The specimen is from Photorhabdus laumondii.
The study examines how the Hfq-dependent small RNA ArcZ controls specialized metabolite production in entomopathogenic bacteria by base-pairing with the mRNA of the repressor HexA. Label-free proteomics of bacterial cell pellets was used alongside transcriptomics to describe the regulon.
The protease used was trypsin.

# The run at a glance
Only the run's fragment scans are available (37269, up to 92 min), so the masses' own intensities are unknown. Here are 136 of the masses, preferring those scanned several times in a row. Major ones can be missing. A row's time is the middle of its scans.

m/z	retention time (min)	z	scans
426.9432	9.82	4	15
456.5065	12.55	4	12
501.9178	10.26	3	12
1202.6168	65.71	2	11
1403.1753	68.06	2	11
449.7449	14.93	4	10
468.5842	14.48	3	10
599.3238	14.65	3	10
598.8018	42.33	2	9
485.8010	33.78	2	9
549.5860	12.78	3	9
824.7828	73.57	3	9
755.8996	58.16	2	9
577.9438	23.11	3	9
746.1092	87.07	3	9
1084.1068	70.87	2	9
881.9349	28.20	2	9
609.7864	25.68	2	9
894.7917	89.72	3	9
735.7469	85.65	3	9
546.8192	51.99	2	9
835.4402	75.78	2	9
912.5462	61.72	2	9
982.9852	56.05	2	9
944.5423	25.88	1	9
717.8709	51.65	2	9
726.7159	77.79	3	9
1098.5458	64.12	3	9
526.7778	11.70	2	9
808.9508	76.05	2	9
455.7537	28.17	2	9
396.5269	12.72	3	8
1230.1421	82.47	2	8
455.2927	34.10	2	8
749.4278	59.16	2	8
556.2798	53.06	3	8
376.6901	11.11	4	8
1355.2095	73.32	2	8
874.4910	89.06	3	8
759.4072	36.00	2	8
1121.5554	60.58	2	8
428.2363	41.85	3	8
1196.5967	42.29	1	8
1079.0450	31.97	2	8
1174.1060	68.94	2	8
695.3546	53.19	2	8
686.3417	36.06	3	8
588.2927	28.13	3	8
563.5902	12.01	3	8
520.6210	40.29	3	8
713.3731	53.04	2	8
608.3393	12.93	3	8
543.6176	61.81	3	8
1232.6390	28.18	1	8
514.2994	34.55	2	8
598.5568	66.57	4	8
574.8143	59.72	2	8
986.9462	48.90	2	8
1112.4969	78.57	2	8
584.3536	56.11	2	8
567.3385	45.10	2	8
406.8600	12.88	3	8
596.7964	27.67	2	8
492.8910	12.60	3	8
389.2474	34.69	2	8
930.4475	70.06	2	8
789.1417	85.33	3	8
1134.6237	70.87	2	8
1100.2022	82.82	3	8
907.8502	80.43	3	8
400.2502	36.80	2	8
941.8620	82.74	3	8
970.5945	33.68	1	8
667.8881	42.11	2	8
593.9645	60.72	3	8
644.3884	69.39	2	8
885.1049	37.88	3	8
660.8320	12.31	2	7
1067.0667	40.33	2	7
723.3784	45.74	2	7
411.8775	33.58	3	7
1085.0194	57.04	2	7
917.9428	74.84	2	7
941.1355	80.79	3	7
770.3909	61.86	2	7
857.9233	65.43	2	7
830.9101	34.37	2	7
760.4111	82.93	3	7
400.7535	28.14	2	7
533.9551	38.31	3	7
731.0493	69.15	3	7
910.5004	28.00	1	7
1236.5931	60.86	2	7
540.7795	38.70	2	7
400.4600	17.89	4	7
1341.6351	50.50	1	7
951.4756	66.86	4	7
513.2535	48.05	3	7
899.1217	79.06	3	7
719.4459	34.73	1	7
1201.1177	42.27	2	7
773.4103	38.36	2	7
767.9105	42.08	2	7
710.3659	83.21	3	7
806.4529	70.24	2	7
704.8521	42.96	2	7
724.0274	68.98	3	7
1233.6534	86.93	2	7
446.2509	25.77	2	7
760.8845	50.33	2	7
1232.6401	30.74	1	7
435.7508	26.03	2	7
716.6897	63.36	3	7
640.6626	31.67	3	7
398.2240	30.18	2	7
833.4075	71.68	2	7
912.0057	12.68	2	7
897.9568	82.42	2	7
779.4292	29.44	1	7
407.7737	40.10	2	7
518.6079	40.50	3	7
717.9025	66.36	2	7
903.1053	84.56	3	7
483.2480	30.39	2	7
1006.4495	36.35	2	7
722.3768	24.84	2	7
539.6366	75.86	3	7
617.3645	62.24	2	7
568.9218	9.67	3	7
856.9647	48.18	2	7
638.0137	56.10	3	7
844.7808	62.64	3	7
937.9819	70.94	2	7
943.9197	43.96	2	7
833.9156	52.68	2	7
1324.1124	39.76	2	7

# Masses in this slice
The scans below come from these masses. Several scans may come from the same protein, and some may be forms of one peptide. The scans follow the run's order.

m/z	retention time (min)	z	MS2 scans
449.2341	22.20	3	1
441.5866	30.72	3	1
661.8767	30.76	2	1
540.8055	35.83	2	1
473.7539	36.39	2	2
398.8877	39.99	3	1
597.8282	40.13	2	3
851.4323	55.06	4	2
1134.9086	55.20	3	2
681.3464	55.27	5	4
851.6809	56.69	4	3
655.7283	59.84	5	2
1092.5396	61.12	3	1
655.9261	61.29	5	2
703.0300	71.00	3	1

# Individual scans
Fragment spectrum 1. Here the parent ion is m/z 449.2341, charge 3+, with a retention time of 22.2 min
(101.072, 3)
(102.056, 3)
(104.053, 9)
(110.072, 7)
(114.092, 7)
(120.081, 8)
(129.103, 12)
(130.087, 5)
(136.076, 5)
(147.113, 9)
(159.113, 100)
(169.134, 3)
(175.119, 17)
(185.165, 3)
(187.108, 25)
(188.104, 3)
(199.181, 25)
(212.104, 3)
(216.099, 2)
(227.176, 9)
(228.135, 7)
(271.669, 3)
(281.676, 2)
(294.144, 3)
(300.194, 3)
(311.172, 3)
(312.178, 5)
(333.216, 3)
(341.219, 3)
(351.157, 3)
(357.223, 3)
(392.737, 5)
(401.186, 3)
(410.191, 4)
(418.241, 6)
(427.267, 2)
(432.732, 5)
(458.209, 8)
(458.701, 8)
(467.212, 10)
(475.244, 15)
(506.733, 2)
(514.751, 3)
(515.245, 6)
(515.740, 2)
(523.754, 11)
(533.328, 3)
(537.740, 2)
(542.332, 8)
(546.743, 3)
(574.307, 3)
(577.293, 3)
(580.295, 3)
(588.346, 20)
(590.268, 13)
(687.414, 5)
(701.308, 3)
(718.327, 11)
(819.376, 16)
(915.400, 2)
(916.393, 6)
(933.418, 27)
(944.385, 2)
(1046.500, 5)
Annotated peaks: 101.072: Imm-Q, 110.072: Imm-H, 136.076: Imm-Y, 159.113: a2, 175.119: y1, 187.108: b2, 188.104: int. NT-CO, 199.181: int. IL-CO, 216.099: int. NT, 227.176: int. IL, 228.135: int. LN, 300.194: b3, 312.178: y2, 341.219: int. ILN, 351.157: y5-NH3++, 401.186: y6-H2O++, 410.191: y6++, 458.701: y7-NH3++, 467.212: y7++, 475.244: y3, 514.751: y8-H2O++, 515.245: y8-NH3++, 515.740: y8-NH3++ isotope, 523.754: y8++, 580.295: y9++, 590.268: y4, 701.308: y5-NH3, 718.327: y5, 819.376: y6, 915.400: y7-H2O, 916.393: y7-NH3, 933.418: y7, 1046.500: y8
Match: SVILNTQDYHR (confidence 0.99)
Further peaks fit a co-eluting peptide: NPVGLSGVR (2+, m/z 449.76): 212.104: b2, 311.172: b3, 418.241: y4, 588.346: y6, 687.414: y7

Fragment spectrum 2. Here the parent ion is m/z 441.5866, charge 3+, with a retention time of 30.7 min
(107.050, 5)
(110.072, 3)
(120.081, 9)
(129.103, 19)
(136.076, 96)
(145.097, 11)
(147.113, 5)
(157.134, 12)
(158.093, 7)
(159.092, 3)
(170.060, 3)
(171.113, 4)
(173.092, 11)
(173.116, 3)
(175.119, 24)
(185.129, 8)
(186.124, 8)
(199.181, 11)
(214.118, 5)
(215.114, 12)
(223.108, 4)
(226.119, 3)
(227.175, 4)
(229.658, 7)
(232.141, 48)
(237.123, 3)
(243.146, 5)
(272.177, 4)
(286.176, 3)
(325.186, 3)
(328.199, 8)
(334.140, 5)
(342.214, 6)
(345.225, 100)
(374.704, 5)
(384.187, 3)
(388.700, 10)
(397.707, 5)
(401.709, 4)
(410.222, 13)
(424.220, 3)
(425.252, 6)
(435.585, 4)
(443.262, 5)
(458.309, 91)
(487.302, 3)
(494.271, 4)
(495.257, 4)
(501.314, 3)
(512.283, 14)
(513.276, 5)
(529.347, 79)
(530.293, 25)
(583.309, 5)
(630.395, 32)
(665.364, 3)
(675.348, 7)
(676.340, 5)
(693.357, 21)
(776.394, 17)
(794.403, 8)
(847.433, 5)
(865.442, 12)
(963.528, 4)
Annotated peaks: 136.076: Imm-Y, 145.097: int. TA-CO, 157.134: int. AL-CO, 158.093: y1-NH3, 171.113: int. IG, 173.092: int. TA, 173.116: y3++, 175.119: y1, 185.129: int. AL, 186.124: int. NV-CO, 199.181: int. LI-CO, 214.118: int. NV, 215.114: y2-NH3, 226.119: b2-NH3, 227.175: int. LI, 229.658: y4++, 232.141: y2, 243.146: b2, 286.176: int. TAL, 325.186: b3-NH3, 328.199: y3-NH3, 342.214: b3, 345.225: y3, 388.700: b7-H2O++, 397.707: b7++, 424.220: b8-H2O++, 425.252: b4-H2O, 435.585: prec-H2O+++, 443.262: b4, 458.309: y4, 512.283: b5-H2O, 529.347: y5, 530.293: b5, 630.395: y6, 665.364: a6, 675.348: b6-H2O, 676.340: b6-H2O isotope, 693.357: b6, 776.394: b7-H2O, 794.403: b7, 847.433: b8-H2O, 865.442: b8, 963.528: y9-H2O
Match: KNVTSYTALIGR (confidence 0.99)

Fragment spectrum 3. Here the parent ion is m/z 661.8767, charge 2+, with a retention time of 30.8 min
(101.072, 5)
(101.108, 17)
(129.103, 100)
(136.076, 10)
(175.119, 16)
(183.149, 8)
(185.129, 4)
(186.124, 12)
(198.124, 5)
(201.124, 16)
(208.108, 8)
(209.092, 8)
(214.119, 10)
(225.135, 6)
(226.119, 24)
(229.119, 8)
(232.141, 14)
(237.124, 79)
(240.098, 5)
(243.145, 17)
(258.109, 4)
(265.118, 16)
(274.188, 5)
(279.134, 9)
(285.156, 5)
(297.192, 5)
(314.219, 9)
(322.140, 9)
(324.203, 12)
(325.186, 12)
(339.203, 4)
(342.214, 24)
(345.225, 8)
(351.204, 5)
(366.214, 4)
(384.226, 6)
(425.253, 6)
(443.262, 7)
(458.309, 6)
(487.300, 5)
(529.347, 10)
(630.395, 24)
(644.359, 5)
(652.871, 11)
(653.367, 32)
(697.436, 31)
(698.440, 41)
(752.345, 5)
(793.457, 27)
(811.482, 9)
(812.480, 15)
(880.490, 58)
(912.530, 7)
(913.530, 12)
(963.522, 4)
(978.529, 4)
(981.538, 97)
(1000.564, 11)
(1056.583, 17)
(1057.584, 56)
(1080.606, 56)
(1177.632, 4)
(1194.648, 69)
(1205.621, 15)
The same neutral mass as scan 2, in a different charge state and at about the same time. The peaks in common include that scan's b3, b4, y1, y2, y3, y4, y5 and y6.
Annotated peaks: 101.108: a1, 136.076: Imm-Y, 175.119: y1, 185.129: int. AL, 186.124: int. NV-CO, 201.124: int. VT, 214.119: int. NV, 225.135: b2-H2O, 226.119: b2-NH3, 232.141: y2, 243.145: b2, 314.219: a3, 324.203: b3-H2O, 325.186: b3-NH3, 342.214: b3, 345.225: y3, 425.253: b4-H2O, 443.262: b4, 458.309: y4, 529.347: y5, 630.395: y6, 652.871: prec-H2O++, 653.367: prec-NH3++, 793.457: y7, 880.490: y8, 963.522: y9-H2O, 978.529: b9, 981.538: y9, 1080.606: y10, 1177.632: y11-NH3, 1194.648: y11
Match: KNVTSYTALIGR (confidence 0.99)
Further peaks fit a co-eluting peptide: TYGSTNPINVVR (2+, m/z 660.85): 265.118: b2, 274.188: y2, 322.140: b3, 487.300: y4, 697.436: y6, 811.482: y7, 912.530: y8, 1056.583: y10

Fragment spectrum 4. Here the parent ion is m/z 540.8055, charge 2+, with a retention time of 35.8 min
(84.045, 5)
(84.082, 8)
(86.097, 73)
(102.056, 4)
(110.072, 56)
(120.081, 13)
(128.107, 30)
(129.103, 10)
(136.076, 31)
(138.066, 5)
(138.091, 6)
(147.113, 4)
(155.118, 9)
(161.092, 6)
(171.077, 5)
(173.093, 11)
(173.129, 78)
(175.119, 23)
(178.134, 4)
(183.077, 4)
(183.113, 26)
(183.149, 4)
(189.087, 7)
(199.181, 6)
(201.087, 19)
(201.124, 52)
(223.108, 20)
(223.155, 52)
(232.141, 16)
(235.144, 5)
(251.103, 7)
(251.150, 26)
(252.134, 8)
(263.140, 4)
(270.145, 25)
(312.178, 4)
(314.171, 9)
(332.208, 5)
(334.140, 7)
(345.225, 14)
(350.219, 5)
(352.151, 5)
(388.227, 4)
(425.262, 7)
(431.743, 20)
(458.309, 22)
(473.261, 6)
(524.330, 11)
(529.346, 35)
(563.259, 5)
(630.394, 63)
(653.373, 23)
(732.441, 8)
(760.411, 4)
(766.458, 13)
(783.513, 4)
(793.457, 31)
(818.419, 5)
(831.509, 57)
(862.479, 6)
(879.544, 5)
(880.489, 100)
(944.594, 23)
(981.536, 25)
Relative to scan 2, this peptide measures about 242.14 Da lighter. Recurring here: scan 2's y1, y2, y3, y4, y5 and y6. Shifted by that mass: scan 2's b4 to 201.124 (b2 here).
Annotated peaks: 86.097: Imm-L/I, 136.076: Imm-Y, 161.092: int. TS-CO, 171.077: int. TS-H2O, 173.093: int. TA, 173.129: a2, 175.119: y1, 183.113: b2-H2O, 189.087: int. TS, 201.124: b2, 223.108: int. SY-CO, 232.141: y2, 251.103: int. SY, 270.145: b3-H2O, 334.140: int. TSY-H2O, 345.225: y3, 352.151: int. TSY, 388.227: y7-H2O++, 431.743: y8-H2O++, 458.309: y4, 529.346: y5, 630.394: y6, 793.457: y7, 862.479: y8-H2O, 880.489: y8, 981.536: y9
Match: VTSYTALIGR (confidence 0.99)

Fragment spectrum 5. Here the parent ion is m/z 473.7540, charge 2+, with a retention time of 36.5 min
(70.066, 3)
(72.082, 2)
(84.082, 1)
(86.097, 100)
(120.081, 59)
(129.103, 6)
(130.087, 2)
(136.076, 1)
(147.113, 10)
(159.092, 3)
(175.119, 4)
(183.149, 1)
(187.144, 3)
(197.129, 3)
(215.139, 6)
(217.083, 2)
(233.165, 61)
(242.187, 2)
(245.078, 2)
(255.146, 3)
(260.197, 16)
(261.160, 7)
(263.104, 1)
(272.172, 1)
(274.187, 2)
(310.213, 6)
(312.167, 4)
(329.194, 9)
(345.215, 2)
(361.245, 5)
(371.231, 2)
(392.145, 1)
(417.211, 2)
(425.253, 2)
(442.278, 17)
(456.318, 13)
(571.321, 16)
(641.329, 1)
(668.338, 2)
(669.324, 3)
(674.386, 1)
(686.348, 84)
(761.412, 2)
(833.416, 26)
Annotated peaks: none made
Match: no confident match

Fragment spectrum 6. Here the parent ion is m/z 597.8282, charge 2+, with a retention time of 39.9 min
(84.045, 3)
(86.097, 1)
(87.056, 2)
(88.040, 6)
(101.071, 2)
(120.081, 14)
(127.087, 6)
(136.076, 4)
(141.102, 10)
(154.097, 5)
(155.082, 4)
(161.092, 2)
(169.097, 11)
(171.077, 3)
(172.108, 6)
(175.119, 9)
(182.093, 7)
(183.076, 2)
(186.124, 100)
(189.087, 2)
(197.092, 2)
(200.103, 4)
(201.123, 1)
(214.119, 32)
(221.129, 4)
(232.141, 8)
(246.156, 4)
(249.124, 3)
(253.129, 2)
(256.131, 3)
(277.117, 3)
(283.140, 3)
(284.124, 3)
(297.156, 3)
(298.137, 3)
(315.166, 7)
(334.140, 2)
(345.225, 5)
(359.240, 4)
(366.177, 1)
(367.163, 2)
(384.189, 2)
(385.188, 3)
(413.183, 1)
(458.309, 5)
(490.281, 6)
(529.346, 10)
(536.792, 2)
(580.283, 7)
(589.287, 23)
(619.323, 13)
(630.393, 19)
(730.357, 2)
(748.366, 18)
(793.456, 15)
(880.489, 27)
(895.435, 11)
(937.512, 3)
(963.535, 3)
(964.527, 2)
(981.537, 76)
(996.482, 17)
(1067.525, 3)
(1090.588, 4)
Against scan 4, this peptide measures about 114.05 Da heavier. Recurring here: that scan's y2, y3, y4, y5, y6, y7, y8 and y9. Moved by the same mass: that scan's b2 to 315.166 (b3 here).
Annotated peaks: 86.097: Imm-L/I, 87.056: a1, 136.076: Imm-Y, 161.092: int. TS-CO, 171.077: int. TS-H2O, 175.119: y1, 186.124: a2, 189.087: int. TS, 197.092: b2-NH3, 201.123: int. VT, 214.119: b2, 232.141: y2, 297.156: b3-H2O, 298.137: b3-NH3, 315.166: b3, 345.225: y3, 384.189: b4-H2O, 458.309: y4, 529.346: y5, 630.393: y6, 793.456: y7, 880.489: y8, 981.537: y9
Match: NVTSYTALIGR (confidence 0.99)
Further peaks fit a co-eluting peptide: QATFEEMIAR (2+, m/z 598.29): 200.103: b2, 246.156: y2, 359.240: y3, 490.281: y4, 619.323: y5, 748.366: y6, 895.435: y7, 996.482: y8, 1067.525: y9

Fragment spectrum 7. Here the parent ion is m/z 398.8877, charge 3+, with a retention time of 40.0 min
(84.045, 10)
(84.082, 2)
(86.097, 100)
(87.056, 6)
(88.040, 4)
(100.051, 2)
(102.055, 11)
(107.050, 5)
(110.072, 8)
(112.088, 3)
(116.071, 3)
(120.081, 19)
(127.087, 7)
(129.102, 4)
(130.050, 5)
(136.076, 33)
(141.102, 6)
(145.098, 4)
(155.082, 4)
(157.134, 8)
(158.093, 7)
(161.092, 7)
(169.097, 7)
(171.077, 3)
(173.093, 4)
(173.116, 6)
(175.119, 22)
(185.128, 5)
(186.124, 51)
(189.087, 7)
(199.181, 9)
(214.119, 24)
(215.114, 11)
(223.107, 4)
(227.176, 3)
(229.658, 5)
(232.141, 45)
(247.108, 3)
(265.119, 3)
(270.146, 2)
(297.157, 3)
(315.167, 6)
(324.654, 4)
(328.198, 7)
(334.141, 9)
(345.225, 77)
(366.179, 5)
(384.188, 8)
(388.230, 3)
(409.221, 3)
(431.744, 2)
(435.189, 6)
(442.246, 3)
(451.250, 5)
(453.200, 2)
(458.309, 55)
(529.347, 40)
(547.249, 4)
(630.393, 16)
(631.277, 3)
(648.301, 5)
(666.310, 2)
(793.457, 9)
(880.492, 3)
Same neutral mass as scan 6, in a different charge state and at about the same time. Shared peaks include that scan's y1, y2, y3, y4, y5, y6, y7 and y8.
Annotated peaks: 86.097: Imm-L/I, 87.056: a1, 112.088: Imm-R-NH3, 136.076: Imm-Y, 145.098: int. TA-CO, 155.082: int. TA-H2O, 157.134: int. AL-CO, 158.093: y1-NH3, 161.092: int. TS-CO, 171.077: int. TS-H2O, 173.093: int. TA, 173.116: y3++, 175.119: y1, 185.128: int. AL, 186.124: a2, 189.087: int. TS, 199.181: int. LI-CO, 214.119: b2, 215.114: y2-NH3, 227.176: int. LI, 229.658: y4++, 232.141: y2, 247.108: int. YT-H2O, 265.119: int. YT, 297.157: b3-H2O, 315.167: b3, 328.198: y3-NH3, 345.225: y3, 384.188: b4-H2O, 388.230: y7-H2O++, 431.744: y8-H2O++, 453.200: int. TSYT, 458.309: y4, 529.347: y5, 547.249: b5-H2O, 630.393: y6, 648.301: b6-H2O, 666.310: b6, 793.457: y7, 880.492: y8
Match: NVTSYTALIGR (confidence 0.99)

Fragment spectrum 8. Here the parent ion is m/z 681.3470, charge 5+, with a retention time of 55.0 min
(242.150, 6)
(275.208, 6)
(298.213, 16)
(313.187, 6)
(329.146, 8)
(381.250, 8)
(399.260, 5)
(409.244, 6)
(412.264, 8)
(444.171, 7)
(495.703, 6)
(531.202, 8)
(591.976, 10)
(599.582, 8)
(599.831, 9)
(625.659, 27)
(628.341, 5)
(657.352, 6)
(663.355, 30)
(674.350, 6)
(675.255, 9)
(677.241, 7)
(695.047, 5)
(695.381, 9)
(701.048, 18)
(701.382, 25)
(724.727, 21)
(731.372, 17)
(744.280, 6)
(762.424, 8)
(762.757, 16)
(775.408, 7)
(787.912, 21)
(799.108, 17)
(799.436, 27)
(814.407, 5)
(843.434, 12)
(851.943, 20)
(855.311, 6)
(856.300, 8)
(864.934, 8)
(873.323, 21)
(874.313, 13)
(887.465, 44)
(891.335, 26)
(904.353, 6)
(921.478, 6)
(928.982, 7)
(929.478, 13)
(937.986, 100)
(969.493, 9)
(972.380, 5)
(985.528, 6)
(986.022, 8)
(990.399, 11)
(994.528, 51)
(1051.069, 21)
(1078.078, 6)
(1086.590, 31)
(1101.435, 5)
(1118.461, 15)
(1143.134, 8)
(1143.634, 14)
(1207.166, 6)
Annotated peaks: 242.150: int. QI, 275.208: y2, 298.213: int. IAL, 313.187: int. QIA, 329.146: b3, 399.260: int. ALLT, 412.264: y3, 444.171: b4, 531.202: b5, 591.976: y15+++, 625.659: y16+++, 628.341: y5, 663.355: y17+++, 674.350: y11++, 675.255: b7, 701.048: y18+++, 701.382: y18+++ isotope, 724.727: y19+++, 731.372: y12++, 744.280: b8-H2O, 762.424: y20+++, 762.757: y20+++ isotope, 775.408: y6, 787.912: y13++, 843.434: y14-NH3++, 851.943: y14++, 873.323: b9-H2O, 874.313: b9-NH3, 887.465: y15++, 891.335: b9, 928.982: y16-H2O++, 929.478: y16-NH3++, 937.986: y16++, 969.493: y8, 985.528: y17-H2O++, 986.022: y17-NH3++, 990.399: b10, 994.528: y17++, 1051.069: y18++, 1078.078: y19-NH3++, 1086.590: y19++, 1101.435: b11-NH3, 1118.461: b11, 1143.134: y20++, 1143.634: y20++ isotope, 1207.166: y21++
Match: DVNDSGSSEVQIALLTAQINHLQGHFSEHKK (confidence 0.99)

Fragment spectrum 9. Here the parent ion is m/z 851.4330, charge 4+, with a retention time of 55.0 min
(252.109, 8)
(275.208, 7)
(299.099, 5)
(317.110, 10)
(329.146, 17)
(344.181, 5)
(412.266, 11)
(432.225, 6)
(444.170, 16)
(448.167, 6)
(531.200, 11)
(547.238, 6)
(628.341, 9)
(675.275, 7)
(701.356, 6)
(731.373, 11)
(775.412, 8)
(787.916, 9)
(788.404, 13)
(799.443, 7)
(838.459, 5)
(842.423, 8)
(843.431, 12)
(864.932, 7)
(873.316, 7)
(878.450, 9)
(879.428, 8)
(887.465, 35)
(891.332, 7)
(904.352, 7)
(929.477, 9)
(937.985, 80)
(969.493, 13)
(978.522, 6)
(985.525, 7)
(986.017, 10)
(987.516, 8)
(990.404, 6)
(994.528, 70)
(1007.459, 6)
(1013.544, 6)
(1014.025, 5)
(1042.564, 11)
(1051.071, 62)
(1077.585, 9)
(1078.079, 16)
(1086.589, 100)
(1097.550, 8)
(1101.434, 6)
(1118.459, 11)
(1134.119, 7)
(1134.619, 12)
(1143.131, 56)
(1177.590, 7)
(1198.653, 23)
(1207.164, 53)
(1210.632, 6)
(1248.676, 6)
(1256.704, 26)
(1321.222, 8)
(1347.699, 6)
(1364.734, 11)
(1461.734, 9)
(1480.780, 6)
The same neutral mass as scan 8, at another charge and at about the same time. Shared peaks include that scan's y13++, y15++, y16++, y17++, y18++, y19++, y20++ and y21++.
Annotated peaks: 252.109: int. NH, 275.208: y2, 299.099: int. NDS-H2O, 317.110: int. NDS, 329.146: b3, 412.266: y3, 444.170: b4, 531.200: b5, 628.341: y5, 731.373: y12++, 775.412: y6, 787.916: y13++, 788.404: y13++ isotope, 843.431: y14-NH3++, 873.316: b9-H2O, 878.450: y15-H2O++, 887.465: y15++, 891.332: b9, 929.477: y16-NH3++, 937.985: y16++, 969.493: y8, 985.525: y17-H2O++, 986.017: y17-NH3++, 990.404: b10, 994.528: y17++, 1042.564: y18-NH3++, 1051.071: y18++, 1077.585: y19-H2O++, 1078.079: y19-NH3++, 1086.589: y19++, 1097.550: y9, 1101.434: b11-NH3, 1118.459: b11, 1134.119: y20-H2O++, 1134.619: y20-NH3++, 1143.131: y20++, 1198.653: y21-NH3++, 1207.164: y21++, 1210.632: y10, 1256.704: y22++, 1321.222: y23++, 1347.699: y11, 1364.734: y24++, 1461.734: y12
Match: DVNDSGSSEVQIALLTAQINHLQGHFSEHKK (confidence 0.99)

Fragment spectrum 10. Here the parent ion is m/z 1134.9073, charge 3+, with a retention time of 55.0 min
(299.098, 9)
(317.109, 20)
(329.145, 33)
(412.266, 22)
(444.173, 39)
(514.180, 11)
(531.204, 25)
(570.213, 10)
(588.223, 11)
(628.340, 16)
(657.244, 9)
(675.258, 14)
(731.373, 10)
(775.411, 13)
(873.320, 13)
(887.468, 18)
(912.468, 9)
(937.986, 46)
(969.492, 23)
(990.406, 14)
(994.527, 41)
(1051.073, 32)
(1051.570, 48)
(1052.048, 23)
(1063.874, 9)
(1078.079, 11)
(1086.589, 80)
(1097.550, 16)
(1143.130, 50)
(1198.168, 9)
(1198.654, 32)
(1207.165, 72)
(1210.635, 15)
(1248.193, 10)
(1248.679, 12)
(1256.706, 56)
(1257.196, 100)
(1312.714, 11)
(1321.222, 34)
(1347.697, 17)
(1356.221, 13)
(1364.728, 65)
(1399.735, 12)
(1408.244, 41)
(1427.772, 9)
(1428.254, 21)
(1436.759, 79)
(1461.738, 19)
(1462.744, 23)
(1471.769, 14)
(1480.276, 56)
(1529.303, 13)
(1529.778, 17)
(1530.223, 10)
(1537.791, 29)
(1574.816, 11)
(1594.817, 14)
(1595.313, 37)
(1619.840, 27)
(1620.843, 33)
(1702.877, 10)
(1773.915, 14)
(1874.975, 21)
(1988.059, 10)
Same neutral mass as scan 8, at another charge and at about the same time. The peaks in common include scan 8's y12++, y15++, y16++, y17++, y18++, y19++, y20++ and y21++.
Annotated peaks: 299.098: int. NDS-H2O, 317.109: int. NDS, 329.145: b3, 412.266: y3, 444.173: b4, 514.180: b5-NH3, 531.204: b5, 570.213: b6-H2O, 588.223: b6, 628.340: y5, 657.244: b7-H2O, 675.258: b7, 731.373: y12++, 775.411: y6, 873.320: b9-H2O, 887.468: y15++, 912.468: y7, 937.986: y16++, 969.492: y8, 990.406: b10, 994.527: y17++, 1051.073: y18++, 1051.570: y18++ isotope, 1078.079: y19-NH3++, 1086.589: y19++, 1097.550: y9, 1143.130: y20++, 1198.168: y21-H2O++, 1198.654: y21-NH3++, 1207.165: y21++, 1210.635: y10, 1248.193: y22-NH3++, 1248.679: y22-NH3++ isotope, 1256.706: y22++, 1257.196: y22++ isotope, 1312.714: y23-NH3++, 1321.222: y23++, 1347.697: y11, 1356.221: y24-NH3++, 1364.728: y24++, 1399.735: y25-NH3++, 1408.244: y25++, 1427.772: y26-H2O++, 1428.254: y26-NH3++, 1436.759: y26++, 1461.738: y12, 1462.744: y12 isotope, 1471.769: y27-NH3++, 1480.276: y27++, 1537.791: y28++, 1574.816: y13, 1594.817: y29++, 1595.313: y29++ isotope, 1702.877: y14, 1773.915: y15, 1874.975: y16, 1988.059: y17
Match: DVNDSGSSEVQIALLTAQINHLQGHFSEHKK (confidence 0.99)

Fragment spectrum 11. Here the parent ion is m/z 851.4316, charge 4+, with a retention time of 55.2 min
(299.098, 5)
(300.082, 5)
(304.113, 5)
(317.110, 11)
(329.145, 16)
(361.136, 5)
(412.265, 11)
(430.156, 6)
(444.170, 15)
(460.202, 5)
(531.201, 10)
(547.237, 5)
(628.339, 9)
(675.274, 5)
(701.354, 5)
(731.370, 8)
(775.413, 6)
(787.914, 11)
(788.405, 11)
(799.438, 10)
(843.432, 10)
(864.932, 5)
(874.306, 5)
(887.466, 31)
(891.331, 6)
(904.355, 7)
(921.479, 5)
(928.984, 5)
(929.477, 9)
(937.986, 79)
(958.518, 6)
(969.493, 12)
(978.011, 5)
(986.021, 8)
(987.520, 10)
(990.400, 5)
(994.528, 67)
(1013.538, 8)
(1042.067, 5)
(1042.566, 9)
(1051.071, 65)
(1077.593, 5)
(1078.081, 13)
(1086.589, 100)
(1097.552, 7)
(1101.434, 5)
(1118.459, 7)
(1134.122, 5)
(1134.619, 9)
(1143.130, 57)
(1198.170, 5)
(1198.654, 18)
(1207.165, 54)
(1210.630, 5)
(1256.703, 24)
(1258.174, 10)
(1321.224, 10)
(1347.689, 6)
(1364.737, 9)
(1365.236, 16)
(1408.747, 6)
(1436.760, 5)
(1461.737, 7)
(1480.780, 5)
The same neutral mass as scan 8, at another charge and at about the same time. Shared peaks include that scan's y13++, y15++, y16++, y17++, y18++, y19++, y20++ and y21++.
Annotated peaks: 299.098: int. NDS-H2O, 304.113: int. SSE, 317.110: int. NDS, 329.145: b3, 361.136: int. GSSE, 412.265: y3, 444.170: b4, 531.201: b5, 628.339: y5, 731.370: y12++, 775.413: y6, 787.914: y13++, 788.405: y13++ isotope, 843.432: y14-NH3++, 874.306: b9-NH3, 887.466: y15++, 891.331: b9, 928.984: y16-H2O++, 929.477: y16-NH3++, 937.986: y16++, 969.493: y8, 986.021: y17-NH3++, 990.400: b10, 994.528: y17++, 1042.067: y18-H2O++, 1042.566: y18-NH3++, 1051.071: y18++, 1077.593: y19-H2O++, 1078.081: y19-NH3++, 1086.589: y19++, 1097.552: y9, 1101.434: b11-NH3, 1118.459: b11, 1134.122: y20-H2O++, 1134.619: y20-NH3++, 1143.130: y20++, 1198.170: y21-H2O++, 1198.654: y21-NH3++, 1207.165: y21++, 1210.630: y10, 1256.703: y22++, 1321.224: y23++, 1347.689: y11, 1364.737: y24++, 1365.236: y24++ isotope, 1436.760: y26++, 1461.737: y12
Match: DVNDSGSSEVQIALLTAQINHLQGHFSEHKK (confidence 0.99)

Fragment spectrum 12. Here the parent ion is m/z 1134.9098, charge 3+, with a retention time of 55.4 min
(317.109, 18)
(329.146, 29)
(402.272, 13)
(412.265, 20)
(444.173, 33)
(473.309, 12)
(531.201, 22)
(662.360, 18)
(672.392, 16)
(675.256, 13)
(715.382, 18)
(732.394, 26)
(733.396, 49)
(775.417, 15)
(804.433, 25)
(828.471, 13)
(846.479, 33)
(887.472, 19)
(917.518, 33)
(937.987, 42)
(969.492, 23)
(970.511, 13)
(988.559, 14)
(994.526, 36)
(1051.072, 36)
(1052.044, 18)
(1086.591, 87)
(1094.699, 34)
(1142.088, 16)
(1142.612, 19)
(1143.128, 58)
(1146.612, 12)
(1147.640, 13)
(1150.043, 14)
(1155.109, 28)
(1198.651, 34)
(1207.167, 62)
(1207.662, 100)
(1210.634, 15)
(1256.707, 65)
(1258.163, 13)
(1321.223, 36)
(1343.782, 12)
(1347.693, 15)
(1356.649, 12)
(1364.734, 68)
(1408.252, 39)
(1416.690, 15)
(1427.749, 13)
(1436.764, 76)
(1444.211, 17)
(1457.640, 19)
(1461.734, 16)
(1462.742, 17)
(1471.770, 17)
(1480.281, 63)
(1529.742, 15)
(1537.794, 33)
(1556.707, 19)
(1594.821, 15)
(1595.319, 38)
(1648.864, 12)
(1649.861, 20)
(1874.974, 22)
Same neutral mass as scan 9, at another charge and at about the same time. Shared peaks include scan 9's y17++, y18++, y19++, y20++, y21++, y22++, y23++ and y24++.
Annotated peaks: 317.109: int. NDS, 329.146: b3, 412.265: y3, 444.173: b4, 531.201: b5, 675.256: b7, 775.417: y6, 887.472: y15++, 937.987: y16++, 969.492: y8, 970.511: y8 isotope, 994.526: y17++, 1051.072: y18++, 1086.591: y19++, 1143.128: y20++, 1198.651: y21-NH3++, 1207.167: y21++, 1207.662: y21++ isotope, 1210.634: y10, 1256.707: y22++, 1321.223: y23++, 1347.693: y11, 1364.734: y24++, 1408.252: y25++, 1427.749: y26-H2O++, 1436.764: y26++, 1461.734: y12, 1462.742: y12 isotope, 1471.770: y27-NH3++, 1480.281: y27++, 1537.794: y28++, 1594.821: y29++, 1595.319: y29++ isotope, 1874.974: y16
Match: DVNDSGSSEVQIALLTAQINHLQGHFSEHKK (confidence 0.99)

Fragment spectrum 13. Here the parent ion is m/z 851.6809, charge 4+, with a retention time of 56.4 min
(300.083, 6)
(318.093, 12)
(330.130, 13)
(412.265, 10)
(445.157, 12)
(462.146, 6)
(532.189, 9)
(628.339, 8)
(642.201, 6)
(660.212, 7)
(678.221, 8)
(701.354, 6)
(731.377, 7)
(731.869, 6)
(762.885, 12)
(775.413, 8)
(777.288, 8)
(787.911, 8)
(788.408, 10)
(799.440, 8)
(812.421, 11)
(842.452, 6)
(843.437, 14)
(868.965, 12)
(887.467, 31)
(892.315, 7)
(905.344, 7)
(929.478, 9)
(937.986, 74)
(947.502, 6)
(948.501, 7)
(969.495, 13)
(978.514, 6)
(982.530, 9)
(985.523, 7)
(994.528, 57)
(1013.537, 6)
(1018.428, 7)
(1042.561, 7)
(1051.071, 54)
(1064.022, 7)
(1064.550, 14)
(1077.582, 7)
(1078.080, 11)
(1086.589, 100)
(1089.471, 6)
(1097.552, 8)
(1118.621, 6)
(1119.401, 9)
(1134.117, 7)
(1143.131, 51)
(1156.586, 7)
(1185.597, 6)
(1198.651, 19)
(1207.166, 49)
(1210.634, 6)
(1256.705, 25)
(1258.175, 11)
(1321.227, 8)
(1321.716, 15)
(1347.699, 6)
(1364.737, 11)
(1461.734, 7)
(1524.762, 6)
Relative to scan 12, the neutral mass is about 0.99 Da heavier. The peaks in common include scan 12's y17++, y18++, y19++, y20++, y21++, y22++, y23++ and y24++. Moved by the same mass: that scan's b3 to 330.130, b4 to 445.157, b5 to 532.189.
Annotated peaks: 300.083: int. N[+0.9840]DS-H2O, 318.093: int. N[+0.9840]DS, 330.130: b3, 412.265: y3, 445.157: b4, 532.189: b5, 628.339: y5, 731.377: y12++, 731.869: y12++ isotope, 775.413: y6, 787.911: y13++, 788.408: y13++ isotope, 843.437: y14-NH3++, 887.467: y15++, 892.315: b9, 929.478: y16-NH3++, 937.986: y16++, 969.495: y8, 985.523: y17-H2O++, 994.528: y17++, 1042.561: y18-NH3++, 1051.071: y18++, 1077.582: y19-H2O++, 1078.080: y19-NH3++, 1086.589: y19++, 1097.552: y9, 1134.117: y20-H2O++, 1143.131: y20++, 1198.651: y21-NH3++, 1207.166: y21++, 1210.634: y10, 1256.705: y22++, 1321.227: y23++, 1321.716: y23++ isotope, 1347.699: y11, 1364.737: y24++, 1461.734: y12
Match: DVN[+0.9840]DSGSSEVQIALLTAQINHLQGHFSEHKK (confidence 0.95)

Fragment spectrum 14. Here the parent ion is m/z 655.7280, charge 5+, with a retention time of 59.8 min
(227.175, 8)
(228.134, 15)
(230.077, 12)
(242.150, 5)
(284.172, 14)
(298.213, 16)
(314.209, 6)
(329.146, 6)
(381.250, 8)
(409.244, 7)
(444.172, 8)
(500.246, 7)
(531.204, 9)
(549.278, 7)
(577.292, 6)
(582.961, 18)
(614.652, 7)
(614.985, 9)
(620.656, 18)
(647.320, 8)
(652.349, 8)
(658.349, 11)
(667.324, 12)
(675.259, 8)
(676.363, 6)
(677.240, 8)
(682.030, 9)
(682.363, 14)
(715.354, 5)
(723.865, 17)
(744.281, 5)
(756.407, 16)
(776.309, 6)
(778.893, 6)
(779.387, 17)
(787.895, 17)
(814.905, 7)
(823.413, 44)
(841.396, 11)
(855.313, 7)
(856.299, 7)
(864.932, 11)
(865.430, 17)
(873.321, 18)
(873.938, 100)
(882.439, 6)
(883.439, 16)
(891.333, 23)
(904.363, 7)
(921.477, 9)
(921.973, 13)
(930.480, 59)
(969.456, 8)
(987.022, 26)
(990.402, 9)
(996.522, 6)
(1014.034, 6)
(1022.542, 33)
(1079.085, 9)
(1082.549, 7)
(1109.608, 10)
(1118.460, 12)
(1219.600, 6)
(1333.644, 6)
Relative to scan 11, this peptide measures about 128.09 Da lighter. The peaks in common include that scan's b3, b4, b5, b9, b10 and b11. Moved by the same mass: that scan's y3 to 284.172 (y2 here), y5 to 500.246 (y4 here), y6 to 647.320 (y5 here), y8 to 841.396 (y7 here), y9 to 969.456 (y8 here).
Annotated peaks: 227.175: int. LL, 228.134: int. VQ, 230.077: int. ND, 242.150: int. QI, 284.172: y2, 298.213: int. IAL, 329.146: b3, 444.172: b4, 500.246: y4, 531.204: b5, 549.278: y14+++, 582.961: y15+++, 620.656: y16+++, 647.320: y5, 658.349: y17+++, 667.324: y11++, 675.259: b7, 682.030: y18+++, 682.363: y18+++ isotope, 715.354: y12-NH3++, 723.865: y12++, 744.281: b8-H2O, 778.893: y13-H2O++, 779.387: y13-NH3++, 787.895: y13++, 814.905: y14-NH3++, 823.413: y14++, 841.396: y7, 864.932: y15-H2O++, 865.430: y15-NH3++, 873.321: b9-H2O, 873.938: y15++, 891.333: b9, 921.477: y16-H2O++, 921.973: y16-NH3++, 930.480: y16++, 969.456: y8, 987.022: y17++, 990.402: b10, 1014.034: y18-NH3++, 1022.542: y18++, 1079.085: y19++, 1082.549: y9, 1118.460: b11, 1219.600: y10, 1333.644: y11
Match: DVNDSGSSEVQIALLTAQINHLQGHFSEHK (confidence 0.99)

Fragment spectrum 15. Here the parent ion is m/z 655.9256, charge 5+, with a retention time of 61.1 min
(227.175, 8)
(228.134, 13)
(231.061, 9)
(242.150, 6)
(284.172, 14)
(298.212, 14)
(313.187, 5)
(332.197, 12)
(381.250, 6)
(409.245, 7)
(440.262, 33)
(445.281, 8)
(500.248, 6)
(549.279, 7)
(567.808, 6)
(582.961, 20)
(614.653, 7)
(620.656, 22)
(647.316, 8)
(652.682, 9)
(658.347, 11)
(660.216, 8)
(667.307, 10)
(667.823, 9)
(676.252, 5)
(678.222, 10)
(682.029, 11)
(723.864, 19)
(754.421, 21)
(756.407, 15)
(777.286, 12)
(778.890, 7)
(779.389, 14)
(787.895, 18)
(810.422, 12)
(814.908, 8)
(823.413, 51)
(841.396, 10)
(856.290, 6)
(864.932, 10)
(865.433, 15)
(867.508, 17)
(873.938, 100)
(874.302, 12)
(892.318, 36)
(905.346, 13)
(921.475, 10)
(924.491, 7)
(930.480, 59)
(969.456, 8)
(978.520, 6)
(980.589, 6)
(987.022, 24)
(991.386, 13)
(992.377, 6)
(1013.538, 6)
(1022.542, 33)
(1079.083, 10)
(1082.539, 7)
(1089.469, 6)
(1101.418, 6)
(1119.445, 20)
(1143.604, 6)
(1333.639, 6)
Relative to scan 14, this peptide measures about 0.99 Da heavier. The peaks in common include scan 14's y15+++, y16++, y16+++, y17++, y17+++, y18++, y18+++ and y19++. Shifted by that mass: scan 14's b9 to 892.318, b10 to 991.386, b11 to 1119.445.
Annotated peaks: 227.175: int. LL, 228.134: int. VQ, 231.061: int. N[+0.9840]D, 242.150: int. QI, 284.172: y2, 298.212: int. IAL, 313.187: int. QIA, 500.248: y4, 549.279: y14+++, 582.961: y15+++, 620.656: y16+++, 647.316: y5, 658.347: y17+++, 682.029: y18+++, 723.864: y12++, 778.890: y13-H2O++, 779.389: y13-NH3++, 787.895: y13++, 814.908: y14-NH3++, 823.413: y14++, 841.396: y7, 864.932: y15-H2O++, 865.433: y15-H2O++ isotope, 873.938: y15++, 874.302: b9-H2O, 892.318: b9, 921.475: y16-H2O++, 930.480: y16++, 969.456: y8, 987.022: y17++, 991.386: b10, 992.377: b10 isotope, 1013.538: y18-H2O++, 1022.542: y18++, 1079.083: y19++, 1082.539: y9, 1119.445: b11, 1333.639: y11
Match: DVN[+0.9840]DSGSSEVQIALLTAQINHLQGHFSEHK (confidence 0.95)

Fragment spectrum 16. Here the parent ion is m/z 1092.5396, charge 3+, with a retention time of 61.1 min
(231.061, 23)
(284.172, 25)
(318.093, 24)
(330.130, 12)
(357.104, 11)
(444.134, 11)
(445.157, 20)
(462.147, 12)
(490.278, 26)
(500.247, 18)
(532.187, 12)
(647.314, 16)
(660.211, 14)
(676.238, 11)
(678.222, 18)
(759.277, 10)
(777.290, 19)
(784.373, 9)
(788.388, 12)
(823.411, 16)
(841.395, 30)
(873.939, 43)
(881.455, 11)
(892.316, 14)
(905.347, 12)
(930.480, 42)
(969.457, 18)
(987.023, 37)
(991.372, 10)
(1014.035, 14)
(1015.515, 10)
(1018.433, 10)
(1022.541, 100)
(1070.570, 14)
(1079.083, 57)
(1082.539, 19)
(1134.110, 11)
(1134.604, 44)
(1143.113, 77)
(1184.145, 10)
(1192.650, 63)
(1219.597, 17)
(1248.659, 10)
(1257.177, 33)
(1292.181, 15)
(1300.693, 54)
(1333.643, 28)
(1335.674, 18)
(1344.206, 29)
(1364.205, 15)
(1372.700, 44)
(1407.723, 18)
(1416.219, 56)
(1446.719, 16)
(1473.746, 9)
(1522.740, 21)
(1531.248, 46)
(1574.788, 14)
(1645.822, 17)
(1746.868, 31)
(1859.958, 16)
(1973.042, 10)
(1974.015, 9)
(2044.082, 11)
Same neutral mass as scan 15, at another charge and at about the same time. The peaks in common include scan 15's y9, y11, y14++, y15++, y16++, y17++, y18++ and y19++.
Annotated peaks: 231.061: int. N[+0.9840]D, 284.172: y2, 318.093: int. N[+0.9840]DS, 330.130: b3, 445.157: b4, 500.247: y4, 532.187: b5, 647.314: y5, 676.238: b7, 784.373: y6, 823.411: y14++, 841.395: y7, 873.939: y15++, 892.316: b9, 930.480: y16++, 969.457: y8, 987.023: y17++, 1014.035: y18-NH3++, 1022.541: y18++, 1070.570: y19-NH3++, 1079.083: y19++, 1082.539: y9, 1134.110: y20-H2O++, 1134.604: y20-NH3++, 1143.113: y20++, 1184.145: y21-NH3++, 1192.650: y21++, 1219.597: y10, 1248.659: y22-NH3++, 1257.177: y22++, 1292.181: y23-NH3++, 1300.693: y23++, 1333.643: y11, 1335.674: y24-NH3++, 1344.206: y24++, 1364.205: y25-NH3++, 1372.700: y25++, 1407.723: y26-NH3++, 1416.219: y26++, 1446.719: y12, 1473.746: y27++, 1522.740: y28-NH3++, 1531.248: y28++, 1574.788: y13, 1645.822: y14, 1746.868: y15, 1859.958: y16, 1973.042: y17, 1974.015: y17 isotope, 2044.082: y18
Match: DVN[+0.9840]DSGSSEVQIALLTAQINHLQGHFSEHK (confidence 0.95)

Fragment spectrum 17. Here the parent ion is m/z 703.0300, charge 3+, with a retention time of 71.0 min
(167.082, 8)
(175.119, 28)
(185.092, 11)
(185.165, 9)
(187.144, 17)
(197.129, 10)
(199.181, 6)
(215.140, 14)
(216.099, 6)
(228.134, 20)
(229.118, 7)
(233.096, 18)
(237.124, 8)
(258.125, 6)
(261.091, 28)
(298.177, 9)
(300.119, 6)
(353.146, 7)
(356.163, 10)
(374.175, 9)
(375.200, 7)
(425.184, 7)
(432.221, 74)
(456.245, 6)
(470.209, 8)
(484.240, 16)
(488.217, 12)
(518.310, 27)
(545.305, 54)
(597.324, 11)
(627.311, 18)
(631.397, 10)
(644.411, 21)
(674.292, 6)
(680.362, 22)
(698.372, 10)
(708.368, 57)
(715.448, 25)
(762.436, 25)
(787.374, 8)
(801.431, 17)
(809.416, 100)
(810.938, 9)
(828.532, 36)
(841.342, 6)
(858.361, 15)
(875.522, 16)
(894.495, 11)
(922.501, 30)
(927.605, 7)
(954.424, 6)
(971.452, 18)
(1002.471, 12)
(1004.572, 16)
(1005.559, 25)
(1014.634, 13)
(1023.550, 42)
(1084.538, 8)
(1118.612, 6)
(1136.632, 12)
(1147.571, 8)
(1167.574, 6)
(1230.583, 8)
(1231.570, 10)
Annotated peaks: none made
Match: not identified

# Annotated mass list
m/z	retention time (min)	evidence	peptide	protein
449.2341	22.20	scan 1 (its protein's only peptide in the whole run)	SVILNTQDYHR	YbaK/prolyl-tRNA synthetase associated domain-containing protein (A0A6L9JDV4) (rests on one peptide)
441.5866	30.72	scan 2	KNVTSYTALIGR	rpsO
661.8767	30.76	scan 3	KNVTSYTALIGR	rpsO
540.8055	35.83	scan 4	VTSYTALIGR	rpsO
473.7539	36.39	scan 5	unknown	-
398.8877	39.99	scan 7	NVTSYTALIGR	rpsO
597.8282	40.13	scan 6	NVTSYTALIGR	rpsO
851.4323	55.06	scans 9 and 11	DVNDSGSSEVQIALLTAQINHLQGHFSEHKK	rpsO
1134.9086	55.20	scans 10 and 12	DVNDSGSSEVQIALLTAQINHLQGHFSEHKK	rpsO
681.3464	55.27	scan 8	DVNDSGSSEVQIALLTAQINHLQGHFSEHKK	rpsO
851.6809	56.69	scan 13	DVN[+0.9840]DSGSSEVQIALLTAQINHLQGHFSEHKK	rpsO
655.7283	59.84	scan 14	DVNDSGSSEVQIALLTAQINHLQGHFSEHK	rpsO
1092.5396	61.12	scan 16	DVN[+0.9840]DSGSSEVQIALLTAQINHLQGHFSEHK	rpsO
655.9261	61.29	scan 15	DVN[+0.9840]DSGSSEVQIALLTAQINHLQGHFSEHK	rpsO
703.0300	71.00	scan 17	unknown	-

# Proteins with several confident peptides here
- Scans 2, 3, 4, 6, 7, 8, 9, 10, 11, 12, 13, 14, 15 and 16: 5 peptides of Small ribosomal subunit protein uS15 (rpsO, Q7MYY9). These scans cover residues 18-48 and 73-84 of its 89 residues.